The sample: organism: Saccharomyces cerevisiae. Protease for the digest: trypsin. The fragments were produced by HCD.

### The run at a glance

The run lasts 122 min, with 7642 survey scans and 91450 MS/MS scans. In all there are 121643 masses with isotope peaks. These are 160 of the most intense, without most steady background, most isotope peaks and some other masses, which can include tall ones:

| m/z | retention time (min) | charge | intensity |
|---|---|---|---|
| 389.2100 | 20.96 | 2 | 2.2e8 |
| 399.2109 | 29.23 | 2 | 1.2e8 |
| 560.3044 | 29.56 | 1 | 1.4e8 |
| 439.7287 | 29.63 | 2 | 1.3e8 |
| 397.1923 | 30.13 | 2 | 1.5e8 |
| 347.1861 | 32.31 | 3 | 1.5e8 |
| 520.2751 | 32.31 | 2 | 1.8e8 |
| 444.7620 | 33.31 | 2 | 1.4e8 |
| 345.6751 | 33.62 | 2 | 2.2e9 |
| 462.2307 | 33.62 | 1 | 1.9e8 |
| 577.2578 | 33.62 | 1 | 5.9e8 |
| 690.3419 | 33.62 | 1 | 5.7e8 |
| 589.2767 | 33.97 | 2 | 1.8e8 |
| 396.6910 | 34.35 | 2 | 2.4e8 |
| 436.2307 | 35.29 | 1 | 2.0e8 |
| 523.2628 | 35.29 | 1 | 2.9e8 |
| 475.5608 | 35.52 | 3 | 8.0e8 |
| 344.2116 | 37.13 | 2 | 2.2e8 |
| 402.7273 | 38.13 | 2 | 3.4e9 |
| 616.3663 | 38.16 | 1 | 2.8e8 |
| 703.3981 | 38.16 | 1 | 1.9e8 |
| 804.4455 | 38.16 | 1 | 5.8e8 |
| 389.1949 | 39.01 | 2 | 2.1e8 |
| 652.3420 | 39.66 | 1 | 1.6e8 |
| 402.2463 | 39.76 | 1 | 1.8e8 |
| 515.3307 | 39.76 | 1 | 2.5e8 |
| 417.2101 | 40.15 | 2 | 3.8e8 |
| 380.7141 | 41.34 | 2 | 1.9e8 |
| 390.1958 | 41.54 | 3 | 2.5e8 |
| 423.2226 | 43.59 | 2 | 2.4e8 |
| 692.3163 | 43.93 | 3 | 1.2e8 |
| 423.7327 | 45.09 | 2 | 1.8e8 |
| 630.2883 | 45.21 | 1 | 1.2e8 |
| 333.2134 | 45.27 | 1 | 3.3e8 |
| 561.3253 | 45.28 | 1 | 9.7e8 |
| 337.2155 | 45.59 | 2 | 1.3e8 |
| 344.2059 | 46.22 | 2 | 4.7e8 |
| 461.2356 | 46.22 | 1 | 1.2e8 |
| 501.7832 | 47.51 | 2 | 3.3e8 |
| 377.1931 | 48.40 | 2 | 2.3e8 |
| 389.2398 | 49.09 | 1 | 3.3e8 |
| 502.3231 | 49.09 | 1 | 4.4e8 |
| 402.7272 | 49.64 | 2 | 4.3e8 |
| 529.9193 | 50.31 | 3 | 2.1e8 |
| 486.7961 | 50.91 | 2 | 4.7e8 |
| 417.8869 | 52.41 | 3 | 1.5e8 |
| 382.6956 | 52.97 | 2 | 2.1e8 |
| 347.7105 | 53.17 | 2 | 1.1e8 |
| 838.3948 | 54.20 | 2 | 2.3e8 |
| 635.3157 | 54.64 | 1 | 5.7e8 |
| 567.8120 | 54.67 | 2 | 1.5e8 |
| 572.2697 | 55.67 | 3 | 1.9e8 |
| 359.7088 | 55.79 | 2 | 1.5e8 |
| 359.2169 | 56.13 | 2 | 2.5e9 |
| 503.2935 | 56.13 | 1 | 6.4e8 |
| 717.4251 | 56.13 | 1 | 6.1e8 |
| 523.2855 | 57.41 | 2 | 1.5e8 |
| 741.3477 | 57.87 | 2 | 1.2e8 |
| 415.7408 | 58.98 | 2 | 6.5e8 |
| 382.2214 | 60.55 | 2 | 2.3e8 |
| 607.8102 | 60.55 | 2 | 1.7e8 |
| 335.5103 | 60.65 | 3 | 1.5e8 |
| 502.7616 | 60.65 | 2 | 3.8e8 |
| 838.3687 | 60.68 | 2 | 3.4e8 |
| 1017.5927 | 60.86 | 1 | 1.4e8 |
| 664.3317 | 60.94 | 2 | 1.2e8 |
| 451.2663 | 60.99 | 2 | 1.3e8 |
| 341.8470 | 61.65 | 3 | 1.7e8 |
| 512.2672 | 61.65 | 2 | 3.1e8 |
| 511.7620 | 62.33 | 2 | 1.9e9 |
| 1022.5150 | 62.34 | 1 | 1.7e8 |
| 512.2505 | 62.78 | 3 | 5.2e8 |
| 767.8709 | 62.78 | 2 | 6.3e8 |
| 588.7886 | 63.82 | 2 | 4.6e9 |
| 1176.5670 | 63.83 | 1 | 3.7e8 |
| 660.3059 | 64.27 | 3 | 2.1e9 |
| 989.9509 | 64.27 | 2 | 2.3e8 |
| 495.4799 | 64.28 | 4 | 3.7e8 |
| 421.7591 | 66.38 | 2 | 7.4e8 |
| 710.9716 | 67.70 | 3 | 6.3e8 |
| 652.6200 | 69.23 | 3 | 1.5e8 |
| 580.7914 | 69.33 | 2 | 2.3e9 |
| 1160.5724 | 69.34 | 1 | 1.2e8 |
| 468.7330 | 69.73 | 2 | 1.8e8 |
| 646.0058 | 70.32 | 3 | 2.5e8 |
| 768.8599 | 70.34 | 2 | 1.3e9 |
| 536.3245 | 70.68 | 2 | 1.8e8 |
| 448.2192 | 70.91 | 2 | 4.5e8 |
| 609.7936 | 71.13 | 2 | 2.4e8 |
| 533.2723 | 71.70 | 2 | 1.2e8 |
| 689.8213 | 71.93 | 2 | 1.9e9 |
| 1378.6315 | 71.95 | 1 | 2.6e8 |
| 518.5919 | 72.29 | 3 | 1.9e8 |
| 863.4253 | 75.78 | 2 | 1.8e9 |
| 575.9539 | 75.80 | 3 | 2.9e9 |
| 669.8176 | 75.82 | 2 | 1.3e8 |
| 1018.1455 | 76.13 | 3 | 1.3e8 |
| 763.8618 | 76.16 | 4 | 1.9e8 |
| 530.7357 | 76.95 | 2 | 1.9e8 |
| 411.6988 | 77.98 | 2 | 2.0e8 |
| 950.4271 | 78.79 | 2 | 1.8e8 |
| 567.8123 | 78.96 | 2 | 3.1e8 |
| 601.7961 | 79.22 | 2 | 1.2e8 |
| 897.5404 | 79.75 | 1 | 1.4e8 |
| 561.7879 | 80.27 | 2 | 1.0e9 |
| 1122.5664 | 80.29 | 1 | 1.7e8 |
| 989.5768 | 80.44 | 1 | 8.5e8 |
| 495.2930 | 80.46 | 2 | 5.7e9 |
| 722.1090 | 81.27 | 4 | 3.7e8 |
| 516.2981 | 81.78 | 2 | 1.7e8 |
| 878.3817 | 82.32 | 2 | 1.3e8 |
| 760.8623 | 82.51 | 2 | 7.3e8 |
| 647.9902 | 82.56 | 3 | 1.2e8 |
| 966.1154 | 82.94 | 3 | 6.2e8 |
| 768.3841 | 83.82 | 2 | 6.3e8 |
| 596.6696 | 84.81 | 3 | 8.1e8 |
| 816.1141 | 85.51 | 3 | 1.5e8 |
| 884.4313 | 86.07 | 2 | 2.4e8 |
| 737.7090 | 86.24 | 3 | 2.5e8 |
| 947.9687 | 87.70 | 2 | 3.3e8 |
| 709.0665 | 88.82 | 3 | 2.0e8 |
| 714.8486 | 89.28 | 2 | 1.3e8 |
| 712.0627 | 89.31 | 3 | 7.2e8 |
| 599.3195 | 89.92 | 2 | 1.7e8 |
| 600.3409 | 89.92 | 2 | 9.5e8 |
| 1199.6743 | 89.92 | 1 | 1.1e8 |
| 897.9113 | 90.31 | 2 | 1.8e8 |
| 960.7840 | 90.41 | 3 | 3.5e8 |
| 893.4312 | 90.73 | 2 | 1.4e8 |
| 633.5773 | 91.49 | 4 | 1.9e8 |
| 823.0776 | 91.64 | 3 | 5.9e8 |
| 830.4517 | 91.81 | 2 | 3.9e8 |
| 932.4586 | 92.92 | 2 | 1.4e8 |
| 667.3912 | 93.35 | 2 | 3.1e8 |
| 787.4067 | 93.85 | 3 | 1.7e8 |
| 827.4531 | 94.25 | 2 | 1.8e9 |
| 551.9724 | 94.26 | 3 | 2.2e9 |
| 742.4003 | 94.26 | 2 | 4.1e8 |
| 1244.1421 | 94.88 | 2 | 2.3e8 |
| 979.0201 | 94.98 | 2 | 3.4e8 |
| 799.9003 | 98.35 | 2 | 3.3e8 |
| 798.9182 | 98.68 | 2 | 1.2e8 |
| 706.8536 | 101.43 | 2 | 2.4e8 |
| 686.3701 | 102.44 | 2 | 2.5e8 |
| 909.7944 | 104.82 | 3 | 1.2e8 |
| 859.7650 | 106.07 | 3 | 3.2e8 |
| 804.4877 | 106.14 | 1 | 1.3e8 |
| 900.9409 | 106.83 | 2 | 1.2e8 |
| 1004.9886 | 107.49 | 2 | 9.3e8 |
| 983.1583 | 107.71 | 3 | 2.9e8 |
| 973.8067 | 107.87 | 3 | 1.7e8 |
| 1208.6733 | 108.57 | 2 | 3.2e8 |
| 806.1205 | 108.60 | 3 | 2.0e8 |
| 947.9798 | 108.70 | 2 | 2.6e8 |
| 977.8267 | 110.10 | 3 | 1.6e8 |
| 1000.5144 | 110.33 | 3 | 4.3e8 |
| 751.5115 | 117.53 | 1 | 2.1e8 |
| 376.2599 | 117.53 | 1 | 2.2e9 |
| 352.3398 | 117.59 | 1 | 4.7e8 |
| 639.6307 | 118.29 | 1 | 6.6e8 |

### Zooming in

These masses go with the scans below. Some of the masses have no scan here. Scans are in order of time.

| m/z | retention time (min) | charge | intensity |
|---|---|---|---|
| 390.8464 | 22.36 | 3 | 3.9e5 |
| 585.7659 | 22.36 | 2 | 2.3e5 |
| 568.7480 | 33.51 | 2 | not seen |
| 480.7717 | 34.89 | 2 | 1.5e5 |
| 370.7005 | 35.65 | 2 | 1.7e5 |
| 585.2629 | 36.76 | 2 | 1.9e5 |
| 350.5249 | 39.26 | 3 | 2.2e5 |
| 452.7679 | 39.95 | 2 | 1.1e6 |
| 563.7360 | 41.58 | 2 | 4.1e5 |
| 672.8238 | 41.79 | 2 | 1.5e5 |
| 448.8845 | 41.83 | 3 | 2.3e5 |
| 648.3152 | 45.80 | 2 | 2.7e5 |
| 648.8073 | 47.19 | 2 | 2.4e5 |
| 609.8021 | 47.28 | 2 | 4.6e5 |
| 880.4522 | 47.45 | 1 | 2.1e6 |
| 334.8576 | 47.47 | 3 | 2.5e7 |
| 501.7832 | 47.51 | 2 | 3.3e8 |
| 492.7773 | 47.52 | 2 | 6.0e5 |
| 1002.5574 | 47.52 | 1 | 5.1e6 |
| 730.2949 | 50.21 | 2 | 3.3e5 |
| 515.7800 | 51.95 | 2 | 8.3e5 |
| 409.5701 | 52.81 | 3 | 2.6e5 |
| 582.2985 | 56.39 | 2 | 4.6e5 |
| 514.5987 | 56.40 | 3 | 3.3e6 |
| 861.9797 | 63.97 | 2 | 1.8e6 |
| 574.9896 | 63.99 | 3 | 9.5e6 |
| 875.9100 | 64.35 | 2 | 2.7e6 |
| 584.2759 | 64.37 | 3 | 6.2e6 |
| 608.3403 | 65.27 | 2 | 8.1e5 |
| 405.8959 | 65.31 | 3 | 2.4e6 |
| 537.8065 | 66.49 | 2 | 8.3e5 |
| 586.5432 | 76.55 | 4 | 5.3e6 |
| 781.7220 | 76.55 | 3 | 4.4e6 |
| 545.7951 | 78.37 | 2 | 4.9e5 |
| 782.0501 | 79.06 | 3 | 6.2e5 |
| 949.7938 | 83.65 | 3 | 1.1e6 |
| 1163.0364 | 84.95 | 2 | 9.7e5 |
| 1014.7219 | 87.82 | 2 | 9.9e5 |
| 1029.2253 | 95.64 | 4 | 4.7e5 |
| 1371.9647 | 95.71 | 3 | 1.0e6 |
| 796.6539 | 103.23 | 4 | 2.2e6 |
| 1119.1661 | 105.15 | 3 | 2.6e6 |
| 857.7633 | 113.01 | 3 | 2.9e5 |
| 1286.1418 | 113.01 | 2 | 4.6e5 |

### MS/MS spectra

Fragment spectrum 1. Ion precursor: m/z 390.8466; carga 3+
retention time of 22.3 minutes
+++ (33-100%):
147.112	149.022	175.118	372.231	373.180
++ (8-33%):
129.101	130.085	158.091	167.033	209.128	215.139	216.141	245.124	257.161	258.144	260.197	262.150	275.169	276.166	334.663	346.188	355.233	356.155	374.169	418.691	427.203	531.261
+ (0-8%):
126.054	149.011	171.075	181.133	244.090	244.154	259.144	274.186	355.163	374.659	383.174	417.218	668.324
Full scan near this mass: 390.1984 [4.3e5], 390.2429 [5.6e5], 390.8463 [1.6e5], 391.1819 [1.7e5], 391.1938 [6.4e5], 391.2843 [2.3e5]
Peptide: ESTANHNNQR [99%]
Fragment assignments: 175.118 y1, 417.218 y3, 531.261 y4, 668.324 y5, 334.663 y5 2+, 427.203 y7 2+, 158.091 y1-NH3, 383.174 y6-NH3 2+, 418.691 y7-NH3 2+

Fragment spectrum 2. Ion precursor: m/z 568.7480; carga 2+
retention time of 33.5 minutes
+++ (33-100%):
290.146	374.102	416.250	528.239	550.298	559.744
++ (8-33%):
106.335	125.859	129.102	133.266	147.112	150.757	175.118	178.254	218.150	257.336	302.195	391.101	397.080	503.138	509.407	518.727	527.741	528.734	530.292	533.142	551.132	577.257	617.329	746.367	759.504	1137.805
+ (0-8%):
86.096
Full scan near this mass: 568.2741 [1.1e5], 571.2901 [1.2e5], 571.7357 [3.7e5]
Peptide: QDM[+15.9949]ESNPTAK [99%]
Fragment assignments: 147.112 y1, 218.150 y2, 416.250 y4, 530.292 y5, 617.329 y6, 746.367 y7, 129.102 y1-H2O, 374.102 b3-NH3, 503.138 b4-NH3, 559.744 precursor-H2O 2+

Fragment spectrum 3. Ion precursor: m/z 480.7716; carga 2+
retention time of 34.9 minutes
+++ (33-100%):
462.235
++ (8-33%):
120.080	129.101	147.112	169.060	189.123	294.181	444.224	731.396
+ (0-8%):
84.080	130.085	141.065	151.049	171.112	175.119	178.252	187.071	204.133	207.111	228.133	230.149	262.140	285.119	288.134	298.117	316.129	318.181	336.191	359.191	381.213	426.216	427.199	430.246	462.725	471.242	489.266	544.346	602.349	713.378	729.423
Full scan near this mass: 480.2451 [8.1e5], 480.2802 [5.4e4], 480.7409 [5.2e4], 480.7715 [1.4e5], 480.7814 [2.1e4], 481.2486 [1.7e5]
Peptide: TKEIVQDK [99%]
Fragment assignments: 147.112 y1, 262.140 y2, 489.266 y4, 602.349 y5, 731.396 y6, 430.246 y7 2+, 230.149 b2, 359.191 b3, 129.101 y1-H2O, 130.085 y1-NH3, 713.378 y6-H2O, 84.080 imm K-NH3

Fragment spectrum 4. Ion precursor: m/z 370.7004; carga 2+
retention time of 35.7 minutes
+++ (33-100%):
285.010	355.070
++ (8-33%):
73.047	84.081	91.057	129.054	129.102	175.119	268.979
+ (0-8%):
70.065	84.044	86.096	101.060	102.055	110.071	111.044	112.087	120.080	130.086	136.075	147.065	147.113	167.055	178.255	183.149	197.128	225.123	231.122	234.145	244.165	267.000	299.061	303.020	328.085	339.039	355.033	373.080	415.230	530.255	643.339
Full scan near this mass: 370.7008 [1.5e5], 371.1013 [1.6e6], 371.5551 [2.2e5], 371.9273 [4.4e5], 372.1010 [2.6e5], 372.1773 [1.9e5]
Peptide: PIDNGPK [85%]
Fragment assignments: 147.113 y1, 244.165 y2, 415.230 y4, 530.255 y5, 643.339 y6, 129.102 y1-H2O, 130.086 y1-NH3, 183.149 a2, 70.065 imm P, 84.081 imm K-NH3, 86.096 imm L/I

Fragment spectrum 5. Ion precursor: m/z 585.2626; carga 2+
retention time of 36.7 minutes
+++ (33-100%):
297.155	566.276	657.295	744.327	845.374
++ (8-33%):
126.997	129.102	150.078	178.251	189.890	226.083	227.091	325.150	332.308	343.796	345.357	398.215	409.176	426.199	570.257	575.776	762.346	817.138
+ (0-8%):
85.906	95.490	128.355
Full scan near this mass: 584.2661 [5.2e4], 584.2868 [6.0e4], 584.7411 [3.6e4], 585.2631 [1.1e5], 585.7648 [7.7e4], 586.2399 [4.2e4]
Peptide: [-17.0265]-QNVTSSGDHNK [99%]
Fragment assignments: 398.215 y3, 570.257 y5, 744.327 y7, 845.374 y8, 226.083 b2, 325.150 b3, 426.199 b4, 129.102 y1-H2O, 409.176 b4-NH3, 297.155 a3

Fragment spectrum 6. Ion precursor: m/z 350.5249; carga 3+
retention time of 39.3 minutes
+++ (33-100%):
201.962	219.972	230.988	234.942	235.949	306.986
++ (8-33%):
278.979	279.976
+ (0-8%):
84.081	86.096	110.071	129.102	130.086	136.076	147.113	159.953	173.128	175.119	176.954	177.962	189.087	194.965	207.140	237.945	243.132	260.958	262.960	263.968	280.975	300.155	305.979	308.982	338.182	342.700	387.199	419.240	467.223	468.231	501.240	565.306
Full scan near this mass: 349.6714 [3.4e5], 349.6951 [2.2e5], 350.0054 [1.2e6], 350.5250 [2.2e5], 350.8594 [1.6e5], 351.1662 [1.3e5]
Peptide: RRGDNLYR [90%]
Fragment assignments: 175.119 y1, 338.182 y2, 565.306 y4, 243.132 b4 2+, 300.155 b5 2+, 468.231 b4-NH3, 86.096 imm L/I, 136.076 imm Y

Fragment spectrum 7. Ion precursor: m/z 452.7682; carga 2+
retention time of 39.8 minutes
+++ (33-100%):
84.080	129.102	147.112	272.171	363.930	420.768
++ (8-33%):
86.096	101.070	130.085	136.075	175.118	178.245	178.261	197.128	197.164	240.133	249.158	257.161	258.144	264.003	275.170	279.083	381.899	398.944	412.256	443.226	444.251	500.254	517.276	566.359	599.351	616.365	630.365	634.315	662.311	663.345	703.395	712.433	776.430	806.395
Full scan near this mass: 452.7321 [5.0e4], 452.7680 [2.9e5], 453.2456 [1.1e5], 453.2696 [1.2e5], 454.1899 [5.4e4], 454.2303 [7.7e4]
Peptide: KLM[+15.9949]QLQK [99%]
Fragment assignments: 147.112 y1, 275.170 y2, 663.345 y5, 776.430 y6, 517.276 b4, 630.365 b5, 129.102 y1-H2O, 130.085 y1-NH3, 257.161 y2-H2O, 258.144 y2-NH3, 599.351 y5-CH4SO, 712.433 y6-CH4SO, 500.254 b4-NH3, 420.768 precursor-CH4SO 2+, 444.251 precursor-NH3 2+, 84.080 imm K-NH3, 86.096 imm L/I, 101.070 imm Q

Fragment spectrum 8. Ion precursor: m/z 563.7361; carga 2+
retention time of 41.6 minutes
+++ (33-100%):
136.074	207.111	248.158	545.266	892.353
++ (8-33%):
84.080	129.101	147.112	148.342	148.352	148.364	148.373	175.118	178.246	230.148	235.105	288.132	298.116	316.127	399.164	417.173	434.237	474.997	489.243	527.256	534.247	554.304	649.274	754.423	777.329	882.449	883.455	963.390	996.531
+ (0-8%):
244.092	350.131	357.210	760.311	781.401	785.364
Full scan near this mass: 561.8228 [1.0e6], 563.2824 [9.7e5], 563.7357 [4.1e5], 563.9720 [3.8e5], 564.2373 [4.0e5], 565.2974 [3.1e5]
Peptide: YADQDETER [99%]
Fragment assignments: 175.118 y1, 534.247 y4, 649.274 y5, 777.329 y6, 892.353 y7, 963.390 y8, 235.105 b2, 350.131 b3, 207.111 a2, 136.074 imm Y

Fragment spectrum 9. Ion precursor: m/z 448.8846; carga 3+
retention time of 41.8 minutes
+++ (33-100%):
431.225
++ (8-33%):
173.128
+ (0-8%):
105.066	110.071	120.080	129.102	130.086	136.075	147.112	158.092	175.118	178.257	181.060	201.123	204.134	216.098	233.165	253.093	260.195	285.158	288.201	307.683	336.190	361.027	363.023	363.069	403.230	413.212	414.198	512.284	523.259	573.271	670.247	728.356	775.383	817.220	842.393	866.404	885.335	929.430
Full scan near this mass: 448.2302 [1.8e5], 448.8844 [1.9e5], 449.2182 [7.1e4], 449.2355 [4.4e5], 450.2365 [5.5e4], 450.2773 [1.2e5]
Peptide: SISQSNSEHDIK [99%]
Fragment assignments: 147.112 y1, 260.195 y2, 512.284 y4, 728.356 y6, 842.393 y7, 929.430 y8, 201.123 b2, 129.102 y1-H2O, 130.086 y1-NH3, 173.128 a2, 110.071 imm H

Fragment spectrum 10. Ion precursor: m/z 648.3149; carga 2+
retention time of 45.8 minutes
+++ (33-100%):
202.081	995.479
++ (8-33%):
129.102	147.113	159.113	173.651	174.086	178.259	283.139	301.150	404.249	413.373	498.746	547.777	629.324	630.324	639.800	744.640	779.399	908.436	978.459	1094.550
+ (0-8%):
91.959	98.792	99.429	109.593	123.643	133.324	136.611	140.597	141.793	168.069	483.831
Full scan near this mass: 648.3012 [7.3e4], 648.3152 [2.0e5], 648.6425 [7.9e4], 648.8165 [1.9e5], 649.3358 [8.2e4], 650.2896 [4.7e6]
Peptide: NSVSENNFKEK [99%]
Fragment assignments: 147.113 y1, 404.249 y3, 779.399 y6, 908.436 y7, 995.479 y8, 1094.550 y9, 547.777 y9 2+, 202.081 b2, 301.150 b3, 129.102 y1-H2O, 978.459 y8-NH3, 283.139 b3-H2O, 174.086 a2, 639.800 precursor-NH3 2+

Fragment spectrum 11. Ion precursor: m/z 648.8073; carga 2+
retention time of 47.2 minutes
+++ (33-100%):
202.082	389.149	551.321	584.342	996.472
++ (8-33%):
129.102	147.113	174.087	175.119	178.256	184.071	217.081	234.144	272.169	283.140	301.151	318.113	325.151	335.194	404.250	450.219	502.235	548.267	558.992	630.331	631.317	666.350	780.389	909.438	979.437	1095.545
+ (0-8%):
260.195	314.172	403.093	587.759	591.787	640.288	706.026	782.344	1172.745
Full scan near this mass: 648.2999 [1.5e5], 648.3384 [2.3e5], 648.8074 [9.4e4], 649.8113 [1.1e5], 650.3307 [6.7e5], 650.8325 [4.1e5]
Relative to scan 10, the neutral mass is about 0.98 Da heavier. Shared peaks include scan 10's b2, b3, y1 and y3. Moved by the same mass, divided by the ion's charge: that scan's y6 to 780.389, y7 to 909.438, y8 to 996.472, y9 to 1095.545, y9 2+ to 548.267.
Peptide: NSVSENN[+0.9840]FKEK [98%]
Fragment assignments: 147.113 y1, 404.250 y3, 551.321 y4, 666.350 y5, 780.389 y6, 909.438 y7, 996.472 y8, 1095.545 y9, 548.267 y9 2+, 591.787 y10 2+, 202.082 b2, 301.151 b3, 129.102 y1-H2O, 979.437 y8-NH3, 184.071 b2-H2O, 283.140 b3-H2O, 502.235 b9-H2O 2+, 174.087 a2, 640.288 precursor-NH3 2+, 217.081 internal SE

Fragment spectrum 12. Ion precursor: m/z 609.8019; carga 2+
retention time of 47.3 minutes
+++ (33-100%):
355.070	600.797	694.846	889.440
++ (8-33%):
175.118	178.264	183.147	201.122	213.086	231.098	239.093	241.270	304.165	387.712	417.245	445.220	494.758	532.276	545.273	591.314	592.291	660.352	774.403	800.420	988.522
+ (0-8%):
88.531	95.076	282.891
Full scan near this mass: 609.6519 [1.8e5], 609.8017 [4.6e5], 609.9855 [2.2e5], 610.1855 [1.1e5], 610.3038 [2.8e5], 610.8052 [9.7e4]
Peptide: ETVDNKDIER [99%]
Fragment assignments: 175.118 y1, 304.165 y2, 417.245 y3, 532.276 y4, 774.403 y6, 387.712 y6 2+, 889.440 y7, 445.220 y7 2+, 988.522 y8, 494.758 y8 2+, 545.273 y9 2+, 231.098 b2, 213.086 b2-H2O, 600.797 precursor-H2O 2+, 201.122 internal TV

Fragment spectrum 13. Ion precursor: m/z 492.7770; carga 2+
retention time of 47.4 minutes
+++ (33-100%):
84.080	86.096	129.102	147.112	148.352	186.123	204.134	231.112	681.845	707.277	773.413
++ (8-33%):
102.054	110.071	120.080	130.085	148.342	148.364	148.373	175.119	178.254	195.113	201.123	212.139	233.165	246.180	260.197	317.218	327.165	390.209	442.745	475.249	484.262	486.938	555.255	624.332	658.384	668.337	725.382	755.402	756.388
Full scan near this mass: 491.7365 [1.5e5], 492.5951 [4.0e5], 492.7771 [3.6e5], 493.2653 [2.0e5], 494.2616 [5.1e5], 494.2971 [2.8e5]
Peptide: T[-18.0106]KDNNLLGK [90%]
Fragment assignments: 147.112 y1, 204.134 y2, 317.218 y3, 658.384 y6, 773.413 y7, 212.139 b2, 327.165 b3, 555.255 b5, 668.337 b6, 129.102 y1-H2O, 130.085 y1-NH3, 186.123 y2-H2O, 755.402 y7-H2O, 756.388 y7-NH3, 442.745 y8-NH3 2+, 195.113 b2-NH3, 484.262 precursor-NH3 2+, 84.080 imm K-NH3, 86.096 imm L/I

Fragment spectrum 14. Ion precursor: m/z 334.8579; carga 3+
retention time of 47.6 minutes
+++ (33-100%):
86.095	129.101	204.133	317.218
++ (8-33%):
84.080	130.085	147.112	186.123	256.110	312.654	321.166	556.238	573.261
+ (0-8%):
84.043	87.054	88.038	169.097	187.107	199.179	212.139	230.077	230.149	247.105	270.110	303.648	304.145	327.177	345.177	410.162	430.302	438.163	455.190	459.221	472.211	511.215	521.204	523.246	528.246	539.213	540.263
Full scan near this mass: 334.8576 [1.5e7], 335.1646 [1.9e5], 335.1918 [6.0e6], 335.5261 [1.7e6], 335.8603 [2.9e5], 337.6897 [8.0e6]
Compared with scan 13, this peptide measures about 18.01 Da heavier. The peaks in common include scan 13's y1, y2 and y3. Moved by the same mass: that scan's b2 to 230.149, b3 to 345.177, b5 to 573.261.
Peptide: TKDNNLLGK [99%]
Fragment assignments: 147.112 y1, 204.133 y2, 317.218 y3, 430.302 y4, 230.149 b2, 345.177 b3, 459.221 b4, 573.261 b5, 129.101 y1-H2O, 130.085 y1-NH3, 186.123 y2-H2O, 187.107 y2-NH3, 212.139 b2-H2O, 556.238 b5-NH3, 230.077 internal DN, 472.211 internal KDNN, 84.080 imm K-NH3, 86.095 imm L/I, 87.054 imm N, 88.038 imm D

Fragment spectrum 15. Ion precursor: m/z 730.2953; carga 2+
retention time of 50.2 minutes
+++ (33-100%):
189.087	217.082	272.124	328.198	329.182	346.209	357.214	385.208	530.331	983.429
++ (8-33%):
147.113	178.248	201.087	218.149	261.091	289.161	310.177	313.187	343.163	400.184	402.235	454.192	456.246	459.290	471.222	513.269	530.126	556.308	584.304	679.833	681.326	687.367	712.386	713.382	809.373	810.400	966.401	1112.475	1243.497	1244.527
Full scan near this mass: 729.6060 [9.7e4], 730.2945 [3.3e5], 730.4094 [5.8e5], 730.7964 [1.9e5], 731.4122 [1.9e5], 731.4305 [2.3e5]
Peptide: SEMEC[+71.0371]QNQEYK [90%]
Fragment assignments: 147.113 y1, 310.177 y2, 681.326 y5, 809.373 y6, 983.429 y7, 1112.475 y8, 1243.497 y9, 217.082 b2, 966.401 y7-NH3, 189.087 a2

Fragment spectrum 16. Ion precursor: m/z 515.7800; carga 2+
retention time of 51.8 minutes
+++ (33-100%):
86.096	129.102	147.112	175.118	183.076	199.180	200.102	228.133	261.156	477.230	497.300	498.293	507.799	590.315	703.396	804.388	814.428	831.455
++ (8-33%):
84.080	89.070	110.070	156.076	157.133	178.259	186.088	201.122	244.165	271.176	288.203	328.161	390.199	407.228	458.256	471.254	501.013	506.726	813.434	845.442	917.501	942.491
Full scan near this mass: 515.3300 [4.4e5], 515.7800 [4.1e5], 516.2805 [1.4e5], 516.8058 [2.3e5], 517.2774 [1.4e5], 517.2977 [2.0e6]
Peptide: AQQILSENK [99%]
Fragment assignments: 147.112 y1, 261.156 y2, 390.199 y3, 477.230 y4, 590.315 y5, 703.396 y6, 831.455 y7, 200.102 b2, 328.161 b3, 129.102 y1-H2O, 814.428 y7-NH3, 407.228 y7-H2O 2+, 942.491 y8-NH3, 471.254 y8-H2O 2+, 183.076 b2-NH3, 201.122 internal LS, 84.080 imm K-NH3, 86.096 imm L/I

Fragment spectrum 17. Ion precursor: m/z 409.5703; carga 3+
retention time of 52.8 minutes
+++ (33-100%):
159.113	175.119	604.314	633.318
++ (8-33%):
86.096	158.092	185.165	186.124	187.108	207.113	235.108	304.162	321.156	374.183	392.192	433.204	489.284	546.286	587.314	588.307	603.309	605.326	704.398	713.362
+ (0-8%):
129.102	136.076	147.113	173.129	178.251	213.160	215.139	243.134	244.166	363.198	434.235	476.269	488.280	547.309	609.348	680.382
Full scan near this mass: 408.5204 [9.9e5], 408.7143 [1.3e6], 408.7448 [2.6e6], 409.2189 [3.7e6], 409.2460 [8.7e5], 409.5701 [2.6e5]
Peptide: AARPAAAALASTR [99%]
Fragment assignments: 175.119 y1, 363.198 y3, 434.235 y4, 609.348 b7, 680.382 b8, 476.269 b11 2+, 158.092 y1-NH3, 86.096 imm L/I

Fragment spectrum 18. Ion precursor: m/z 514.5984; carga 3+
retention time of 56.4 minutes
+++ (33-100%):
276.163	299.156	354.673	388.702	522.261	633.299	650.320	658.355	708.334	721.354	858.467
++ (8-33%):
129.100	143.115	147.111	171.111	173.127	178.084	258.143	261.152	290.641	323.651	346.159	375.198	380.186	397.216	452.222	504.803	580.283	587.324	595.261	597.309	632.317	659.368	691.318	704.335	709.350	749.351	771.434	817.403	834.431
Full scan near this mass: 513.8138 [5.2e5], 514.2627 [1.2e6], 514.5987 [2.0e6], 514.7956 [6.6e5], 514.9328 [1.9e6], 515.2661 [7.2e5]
Peptide: LSHNQQLAQFNNK [99%]
Fragment assignments: 147.111 y1, 261.152 y2, 375.198 y3, 522.261 y4, 650.320 y5, 721.354 y6, 834.431 y7, 452.222 b4, 580.283 b5, 290.641 b5 2+, 708.334 b6, 354.673 b6 2+, 129.100 y1-H2O, 633.299 y5-NH3, 704.335 y6-NH3, 817.403 y7-NH3, 691.318 b6-NH3, 346.159 b6-NH3 2+, 632.317 b11-H2O 2+, 173.127 a2

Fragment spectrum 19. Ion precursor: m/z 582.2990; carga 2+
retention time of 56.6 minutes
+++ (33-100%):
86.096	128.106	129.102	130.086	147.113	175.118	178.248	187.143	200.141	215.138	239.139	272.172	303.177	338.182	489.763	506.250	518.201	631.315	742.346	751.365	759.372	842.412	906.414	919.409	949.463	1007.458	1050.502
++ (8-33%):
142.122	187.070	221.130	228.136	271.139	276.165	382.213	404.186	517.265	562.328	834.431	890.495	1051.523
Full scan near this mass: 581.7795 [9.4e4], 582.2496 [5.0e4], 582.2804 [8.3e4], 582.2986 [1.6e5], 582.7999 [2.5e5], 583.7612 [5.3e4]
Peptide: ITDTNITETR [99%]
Fragment assignments: 175.118 y1, 276.165 y2, 506.250 y4, 834.431 y7, 949.463 y8, 1050.502 y9, 215.138 b2, 187.143 a2, 86.096 imm L/I

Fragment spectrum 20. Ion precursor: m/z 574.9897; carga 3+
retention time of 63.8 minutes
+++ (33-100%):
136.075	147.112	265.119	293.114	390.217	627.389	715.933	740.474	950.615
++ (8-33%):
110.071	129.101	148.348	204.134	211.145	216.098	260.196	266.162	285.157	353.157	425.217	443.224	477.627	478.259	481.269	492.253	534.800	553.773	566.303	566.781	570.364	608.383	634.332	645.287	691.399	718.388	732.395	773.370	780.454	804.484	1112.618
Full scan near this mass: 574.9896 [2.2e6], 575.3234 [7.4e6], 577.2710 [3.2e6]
Peptide: YESQHKPLLGGGPVIK [99%]
Fragment assignments: 147.112 y1, 260.196 y2, 570.364 y6, 627.389 y7, 740.474 y8, 950.615 y10, 608.383 y12 2+, 715.933 y14 2+, 477.627 y14 3+, 780.454 y15 2+, 293.114 b2, 773.370 b6, 492.253 b8 2+, 634.332 b12 2+, 732.395 b14 2+, 129.101 y1-H2O, 265.119 a2, 211.145 internal PL, 216.098 internal SQ, 266.162 internal HK, 285.157 internal LGGG, 353.157 internal SQH, 110.071 imm H, 136.075 imm Y

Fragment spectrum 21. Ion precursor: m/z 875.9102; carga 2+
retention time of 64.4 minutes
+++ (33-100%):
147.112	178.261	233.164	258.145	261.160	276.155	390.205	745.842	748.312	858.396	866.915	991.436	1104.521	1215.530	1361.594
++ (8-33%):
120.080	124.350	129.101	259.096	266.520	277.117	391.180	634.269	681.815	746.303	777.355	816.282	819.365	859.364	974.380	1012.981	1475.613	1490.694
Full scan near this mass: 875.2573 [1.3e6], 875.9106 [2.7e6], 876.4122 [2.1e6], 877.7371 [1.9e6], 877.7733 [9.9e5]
Peptide: LFEEQLDKNNEDEK [99%]
Fragment assignments: 147.112 y1, 276.155 y2, 391.180 y3, 634.269 y5, 748.312 y6, 991.436 y8, 1104.521 y9, 1361.594 y11, 745.842 y12 2+, 819.365 y13 2+, 261.160 b2, 390.205 b3, 129.101 y1-H2O, 258.145 y2-H2O, 859.364 y7-NH3, 1215.530 y10-NH3, 858.396 b7-NH3, 233.164 a2, 866.915 precursor-H2O 2+, 277.117 internal FE, 120.080 imm F

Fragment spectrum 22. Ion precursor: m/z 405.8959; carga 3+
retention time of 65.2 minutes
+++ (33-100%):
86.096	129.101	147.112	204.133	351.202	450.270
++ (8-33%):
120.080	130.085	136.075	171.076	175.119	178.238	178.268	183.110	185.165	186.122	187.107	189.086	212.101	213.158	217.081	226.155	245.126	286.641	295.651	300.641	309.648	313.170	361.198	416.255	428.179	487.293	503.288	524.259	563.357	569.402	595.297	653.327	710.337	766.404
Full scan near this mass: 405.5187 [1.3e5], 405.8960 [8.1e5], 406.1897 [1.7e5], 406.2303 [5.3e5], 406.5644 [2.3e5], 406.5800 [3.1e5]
Peptide: PKPNSELVFGK [99%]
Fragment assignments: 147.112 y1, 204.133 y2, 351.202 y3, 450.270 y4, 563.357 y5, 226.155 b2, 653.327 b6, 766.404 b7, 129.101 y1-H2O, 130.085 y1-NH3, 186.122 y2-H2O, 187.107 y2-NH3, 185.165 internal LV-CO, 189.086 internal SE-CO, 212.101 internal PN, 213.158 internal LV, 217.081 internal SE, 428.179 internal PNSE, 86.096 imm L/I, 120.080 imm F

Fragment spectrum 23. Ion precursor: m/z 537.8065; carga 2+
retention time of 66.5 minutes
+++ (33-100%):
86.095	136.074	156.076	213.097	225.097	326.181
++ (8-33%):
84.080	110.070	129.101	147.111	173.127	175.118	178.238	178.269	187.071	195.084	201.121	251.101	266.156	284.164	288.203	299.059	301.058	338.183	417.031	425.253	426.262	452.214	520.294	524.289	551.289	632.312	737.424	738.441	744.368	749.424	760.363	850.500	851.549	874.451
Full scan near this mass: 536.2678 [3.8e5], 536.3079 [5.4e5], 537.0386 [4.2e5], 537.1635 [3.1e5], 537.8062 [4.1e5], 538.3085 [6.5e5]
Peptide: SHINVVVIGH [99%]
Fragment assignments: 156.076 y1, 213.097 y2, 326.181 y3, 425.253 y4, 737.424 y7, 850.500 y8, 225.097 b2, 338.183 b3, 551.289 b5, 749.424 b7, 195.084 y2-H2O, 86.095 imm L/I, 110.070 imm H

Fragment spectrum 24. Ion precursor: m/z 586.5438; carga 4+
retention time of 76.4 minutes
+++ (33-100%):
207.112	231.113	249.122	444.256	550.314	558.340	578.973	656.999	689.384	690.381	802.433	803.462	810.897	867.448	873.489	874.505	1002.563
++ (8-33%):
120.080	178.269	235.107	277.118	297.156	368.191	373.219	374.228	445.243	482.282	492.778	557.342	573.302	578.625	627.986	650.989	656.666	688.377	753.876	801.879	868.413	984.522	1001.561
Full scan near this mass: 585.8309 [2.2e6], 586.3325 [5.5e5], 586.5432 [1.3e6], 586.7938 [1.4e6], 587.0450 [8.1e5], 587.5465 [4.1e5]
Peptide: EFVSFLNSSHSPYHTVHNIK [90%]
Fragment assignments: 753.876 y13 2+, 810.897 y14 2+, 867.448 y15 2+, 578.625 y15 3+, 656.666 y17 3+, 277.118 b2, 801.879 y14-H2O 2+, 249.122 a2, 120.080 imm F, 656.999 y17 3+ isotope

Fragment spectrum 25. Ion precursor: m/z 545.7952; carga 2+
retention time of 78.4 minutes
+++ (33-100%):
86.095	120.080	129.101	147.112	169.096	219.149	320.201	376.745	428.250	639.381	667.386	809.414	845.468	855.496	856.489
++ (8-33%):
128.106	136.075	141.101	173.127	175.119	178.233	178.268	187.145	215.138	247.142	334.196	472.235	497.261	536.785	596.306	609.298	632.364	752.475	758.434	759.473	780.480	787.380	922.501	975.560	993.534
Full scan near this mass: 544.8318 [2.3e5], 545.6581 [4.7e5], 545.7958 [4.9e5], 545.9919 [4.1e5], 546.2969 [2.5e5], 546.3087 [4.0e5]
Peptide: PAITVHGHMK [99%]
Fragment assignments: 147.112 y1, 472.235 y4, 609.298 y5, 809.414 y7, 922.501 y8, 993.534 y9, 497.261 y9 2+, 169.096 b2, 129.101 y1-H2O, 141.101 a2, 536.785 precursor-H2O 2+, 86.095 imm L/I

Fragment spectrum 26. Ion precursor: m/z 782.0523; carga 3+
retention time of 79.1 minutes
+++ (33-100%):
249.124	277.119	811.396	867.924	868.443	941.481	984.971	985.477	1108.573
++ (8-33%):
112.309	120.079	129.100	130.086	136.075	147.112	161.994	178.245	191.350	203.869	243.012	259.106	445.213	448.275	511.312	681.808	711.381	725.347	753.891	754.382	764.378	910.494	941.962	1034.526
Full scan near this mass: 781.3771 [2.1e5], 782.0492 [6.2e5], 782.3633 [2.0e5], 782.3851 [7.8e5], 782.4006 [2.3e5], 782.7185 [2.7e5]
Against scan 24, the neutral mass is about 0.99 Da heavier. The peaks in common include that scan's b2. Moved by the same mass, divided by the ion's charge: scan 24's y14 2+ to 811.396, y15 2+ to 867.924.
Peptide: EFVSFLN[+0.9840]SSHSPYHTVHNIK [65%]; or EFVSFLNSSHSPYHTVHN[+0.9840]IK [10%]
The site of the modification is ambiguous.
Fragment assignments, taking the likeliest candidate: 147.112 y1, 1108.573 y9, 811.396 y14 2+, 867.924 y15 2+, 941.481 y16 2+, 984.971 y17 2+, 1034.526 y18 2+, 277.119 b2, 130.086 y1-NH3, 259.106 b2-H2O, 445.213 b4-H2O, 249.124 a2, 120.079 imm F, 136.075 imm Y, 985.477 y17 2+ isotope

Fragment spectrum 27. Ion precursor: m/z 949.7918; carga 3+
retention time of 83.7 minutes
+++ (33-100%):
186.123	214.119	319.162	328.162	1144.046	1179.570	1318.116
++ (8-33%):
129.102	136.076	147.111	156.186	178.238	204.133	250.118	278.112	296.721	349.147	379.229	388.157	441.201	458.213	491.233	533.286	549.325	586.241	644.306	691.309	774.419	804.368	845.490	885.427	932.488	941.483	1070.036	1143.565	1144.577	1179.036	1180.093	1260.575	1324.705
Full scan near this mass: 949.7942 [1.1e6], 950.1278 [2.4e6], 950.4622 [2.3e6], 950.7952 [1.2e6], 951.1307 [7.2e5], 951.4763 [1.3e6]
Peptide: NVNYAFVEYHQSHDANIALQTLN[+0.9840]GK [90%]
Fragment assignments: 147.111 y1, 204.133 y2, 319.162 y3, 533.286 y5, 1070.036 y19 2+, 1143.565 y20 2+, 214.119 b2, 328.162 b3, 491.233 b4, 129.102 y1-H2O, 691.309 b6-H2O, 186.123 a2, 250.118 internal NY-CO, 278.112 internal NY, 136.076 imm Y

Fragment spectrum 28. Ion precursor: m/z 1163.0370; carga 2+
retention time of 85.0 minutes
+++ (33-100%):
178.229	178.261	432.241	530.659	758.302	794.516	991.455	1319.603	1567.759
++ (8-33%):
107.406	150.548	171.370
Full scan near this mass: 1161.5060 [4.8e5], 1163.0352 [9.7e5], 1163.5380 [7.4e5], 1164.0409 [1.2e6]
Peptide: DPM[+15.9949]GNNITFSGLANATDSAPTSK [60%]
Fragment assignments: 432.241 y4, 991.455 y10, 1567.759 y16, 758.302 b7

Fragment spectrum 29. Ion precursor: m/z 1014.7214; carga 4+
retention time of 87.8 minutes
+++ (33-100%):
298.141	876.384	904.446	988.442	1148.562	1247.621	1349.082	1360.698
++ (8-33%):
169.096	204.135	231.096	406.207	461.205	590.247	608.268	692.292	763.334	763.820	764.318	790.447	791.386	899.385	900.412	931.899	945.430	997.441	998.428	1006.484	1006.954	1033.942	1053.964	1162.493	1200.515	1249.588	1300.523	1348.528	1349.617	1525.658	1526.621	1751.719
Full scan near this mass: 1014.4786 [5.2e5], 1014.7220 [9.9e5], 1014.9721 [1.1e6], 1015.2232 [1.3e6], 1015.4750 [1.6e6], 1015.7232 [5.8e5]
Peptide: TEILPHVNDEVLPAEYELNQPEPEHC[+71.0371]PGPESDMAGK [90%]
Fragment assignments: 204.135 y2, 406.207 y4, 608.268 y6, 988.442 y10, 1162.493 y11, 1525.658 y14, 763.334 y14 2+, 1751.719 y16, 876.384 y16 2+, 997.441 y18 2+, 1053.964 y19 2+, 899.385 y24 3+, 231.096 b2, 790.447 b7, 1148.562 b10, 1247.621 b11, 1360.698 b12, 931.899 y17-NH3 2+, 169.096 internal PA, 298.141 internal PAE, 461.205 internal PAEY, 590.247 internal PAEYE

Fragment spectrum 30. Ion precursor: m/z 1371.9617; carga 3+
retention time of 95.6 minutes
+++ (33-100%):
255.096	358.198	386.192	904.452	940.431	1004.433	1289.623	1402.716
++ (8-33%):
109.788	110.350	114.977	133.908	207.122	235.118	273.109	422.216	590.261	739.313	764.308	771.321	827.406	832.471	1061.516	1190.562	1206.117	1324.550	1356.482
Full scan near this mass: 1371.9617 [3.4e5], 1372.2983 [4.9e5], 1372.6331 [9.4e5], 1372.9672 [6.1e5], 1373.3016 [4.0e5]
Peptide: [+42.0106]-TEILPHVNDEVLPAEYELNQPEPEHC[+71.0371]PGPESDM[+15.9949]AGK [90%]
Fragment assignments: 1004.433 y10, 771.321 y14 2+, 273.109 b2, 386.192 b3, 832.471 b7, 1061.516 b9, 1190.562 b10, 1289.623 b11, 1402.716 b12, 940.431 y10-CH4SO, 255.096 b2-H2O, 358.198 a3, 207.122 internal PH-CO, 235.118 internal PH

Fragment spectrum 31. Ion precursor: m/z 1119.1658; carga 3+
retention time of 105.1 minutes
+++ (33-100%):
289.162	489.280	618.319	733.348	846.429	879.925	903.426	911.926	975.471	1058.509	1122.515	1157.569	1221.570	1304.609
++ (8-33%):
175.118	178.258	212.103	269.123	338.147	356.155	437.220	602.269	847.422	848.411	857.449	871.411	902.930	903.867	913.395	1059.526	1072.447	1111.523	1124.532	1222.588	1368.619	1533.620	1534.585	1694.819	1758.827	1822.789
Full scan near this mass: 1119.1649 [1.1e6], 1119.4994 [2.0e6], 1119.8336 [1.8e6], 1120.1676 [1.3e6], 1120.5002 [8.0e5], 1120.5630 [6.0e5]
Peptide: WTYEEFESFTNVPNGSVM[+15.9949]VM[+15.9949]ELDESINR [90%]
Fragment assignments: 175.118 y1, 289.162 y2, 489.280 y4, 618.319 y5, 733.348 y6, 846.429 y7, 975.471 y8, 1122.515 y9, 1221.570 y10, 1368.619 y11, 911.926 y16 2+, 1072.447 b8, 1058.509 y9-CH4SO, 1304.609 y11-CH4SO, 1758.827 y16-CH4SO, 879.925 y16-CH4SO 2+, 902.930 y16-H2O 2+, 212.103 internal PN, 269.123 internal PNG, 356.155 internal PNGS, 903.426 y16-H2O 2+ isotope

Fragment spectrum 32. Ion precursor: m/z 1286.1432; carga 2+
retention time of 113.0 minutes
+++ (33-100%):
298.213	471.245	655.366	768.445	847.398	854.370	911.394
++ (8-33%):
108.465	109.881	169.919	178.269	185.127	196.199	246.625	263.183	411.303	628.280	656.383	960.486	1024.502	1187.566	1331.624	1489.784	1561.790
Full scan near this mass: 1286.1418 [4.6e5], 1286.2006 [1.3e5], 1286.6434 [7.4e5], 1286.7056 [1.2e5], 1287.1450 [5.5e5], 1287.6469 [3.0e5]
Peptide: AILLEDIIEM[+15.9949]LNYLGPEGYM[+15.9949]NK [90%]
Fragment assignments: 628.280 y5, 854.370 y7, 911.394 y8, 185.127 b2, 298.213 b3, 411.303 b4, 655.366 b6, 768.445 b7, 847.398 y8-CH4SO, 960.486 y9-CH4SO, 471.245 internal LLED

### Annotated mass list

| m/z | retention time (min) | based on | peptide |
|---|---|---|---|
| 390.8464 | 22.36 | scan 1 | ESTANHNNQR |
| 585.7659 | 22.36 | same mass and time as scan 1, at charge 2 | ESTANHNNQR |
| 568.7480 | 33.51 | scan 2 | QDM[+15.9949]ESNPTAK |
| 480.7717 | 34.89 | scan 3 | TKEIVQDK |
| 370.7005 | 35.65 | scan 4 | PIDNGPK |
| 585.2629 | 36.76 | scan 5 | [-17.0265]-QNVTSSGDHNK |
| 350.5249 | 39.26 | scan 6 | RRGDNLYR |
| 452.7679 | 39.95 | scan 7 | KLM[+15.9949]QLQK |
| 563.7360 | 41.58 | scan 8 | YADQDETER |
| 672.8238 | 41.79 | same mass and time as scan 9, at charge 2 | SISQSNSEHDIK |
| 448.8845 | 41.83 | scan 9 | SISQSNSEHDIK |
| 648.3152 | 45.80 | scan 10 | NSVSENNFKEK |
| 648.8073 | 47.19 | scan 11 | NSVSENN[+0.9840]FKEK |
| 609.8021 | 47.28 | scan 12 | ETVDNKDIER |
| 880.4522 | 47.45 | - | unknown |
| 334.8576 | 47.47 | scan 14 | TKDNNLLGK |
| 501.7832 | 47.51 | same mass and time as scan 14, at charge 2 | TKDNNLLGK |
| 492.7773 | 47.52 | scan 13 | T[-18.0106]KDNNLLGK |
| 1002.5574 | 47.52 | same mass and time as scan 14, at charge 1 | TKDNNLLGK |
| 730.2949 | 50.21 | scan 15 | SEMEC[+71.0371]QNQEYK |
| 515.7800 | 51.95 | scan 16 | AQQILSENK |
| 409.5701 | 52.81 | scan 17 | AARPAAAALASTR |
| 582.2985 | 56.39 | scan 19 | ITDTNITETR |
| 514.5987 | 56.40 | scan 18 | LSHNQQLAQFNNK |
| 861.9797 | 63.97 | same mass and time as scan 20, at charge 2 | YESQHKPLLGGGPVIK |
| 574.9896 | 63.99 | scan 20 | YESQHKPLLGGGPVIK |
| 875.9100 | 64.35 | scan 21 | LFEEQLDKNNEDEK |
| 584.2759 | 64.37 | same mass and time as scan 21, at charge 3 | LFEEQLDKNNEDEK |
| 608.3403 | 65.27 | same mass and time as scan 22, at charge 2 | PKPNSELVFGK |
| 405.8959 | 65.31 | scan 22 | PKPNSELVFGK |
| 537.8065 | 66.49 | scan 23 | SHINVVVIGH |
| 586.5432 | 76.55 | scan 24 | EFVSFLNSSHSPYHTVHNIK |
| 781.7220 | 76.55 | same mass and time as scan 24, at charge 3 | EFVSFLNSSHSPYHTVHNIK |
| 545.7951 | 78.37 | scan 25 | PAITVHGHMK |
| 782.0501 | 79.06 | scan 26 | EFVSFLN[+0.9840]SSHSPYHTVHNIK (uncertain) |
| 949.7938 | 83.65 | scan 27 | NVNYAFVEYHQSHDANIALQTLN[+0.9840]GK |
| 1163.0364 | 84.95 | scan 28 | DPM[+15.9949]GNNITFSGLANATDSAPTSK (uncertain) |
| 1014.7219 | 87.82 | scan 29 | TEILPHVNDEVLPAEYELNQPEPEHC[+71.0371]PGPESDMAGK |
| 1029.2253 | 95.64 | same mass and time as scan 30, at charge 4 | [+42.0106]-TEILPHVNDEVLPAEYELNQPEPEHC[+71.0371]PGPESDM[+15.9949]AGK |
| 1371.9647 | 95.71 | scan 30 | [+42.0106]-TEILPHVNDEVLPAEYELNQPEPEHC[+71.0371]PGPESDM[+15.9949]AGK |
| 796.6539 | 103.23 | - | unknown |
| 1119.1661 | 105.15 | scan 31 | WTYEEFESFTNVPNGSVM[+15.9949]VM[+15.9949]ELDESINR |
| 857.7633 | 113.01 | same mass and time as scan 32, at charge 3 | AILLEDIIEM[+15.9949]LNYLGPEGYM[+15.9949]NK |
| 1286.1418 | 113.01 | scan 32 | AILLEDIIEM[+15.9949]LNYLGPEGYM[+15.9949]NK |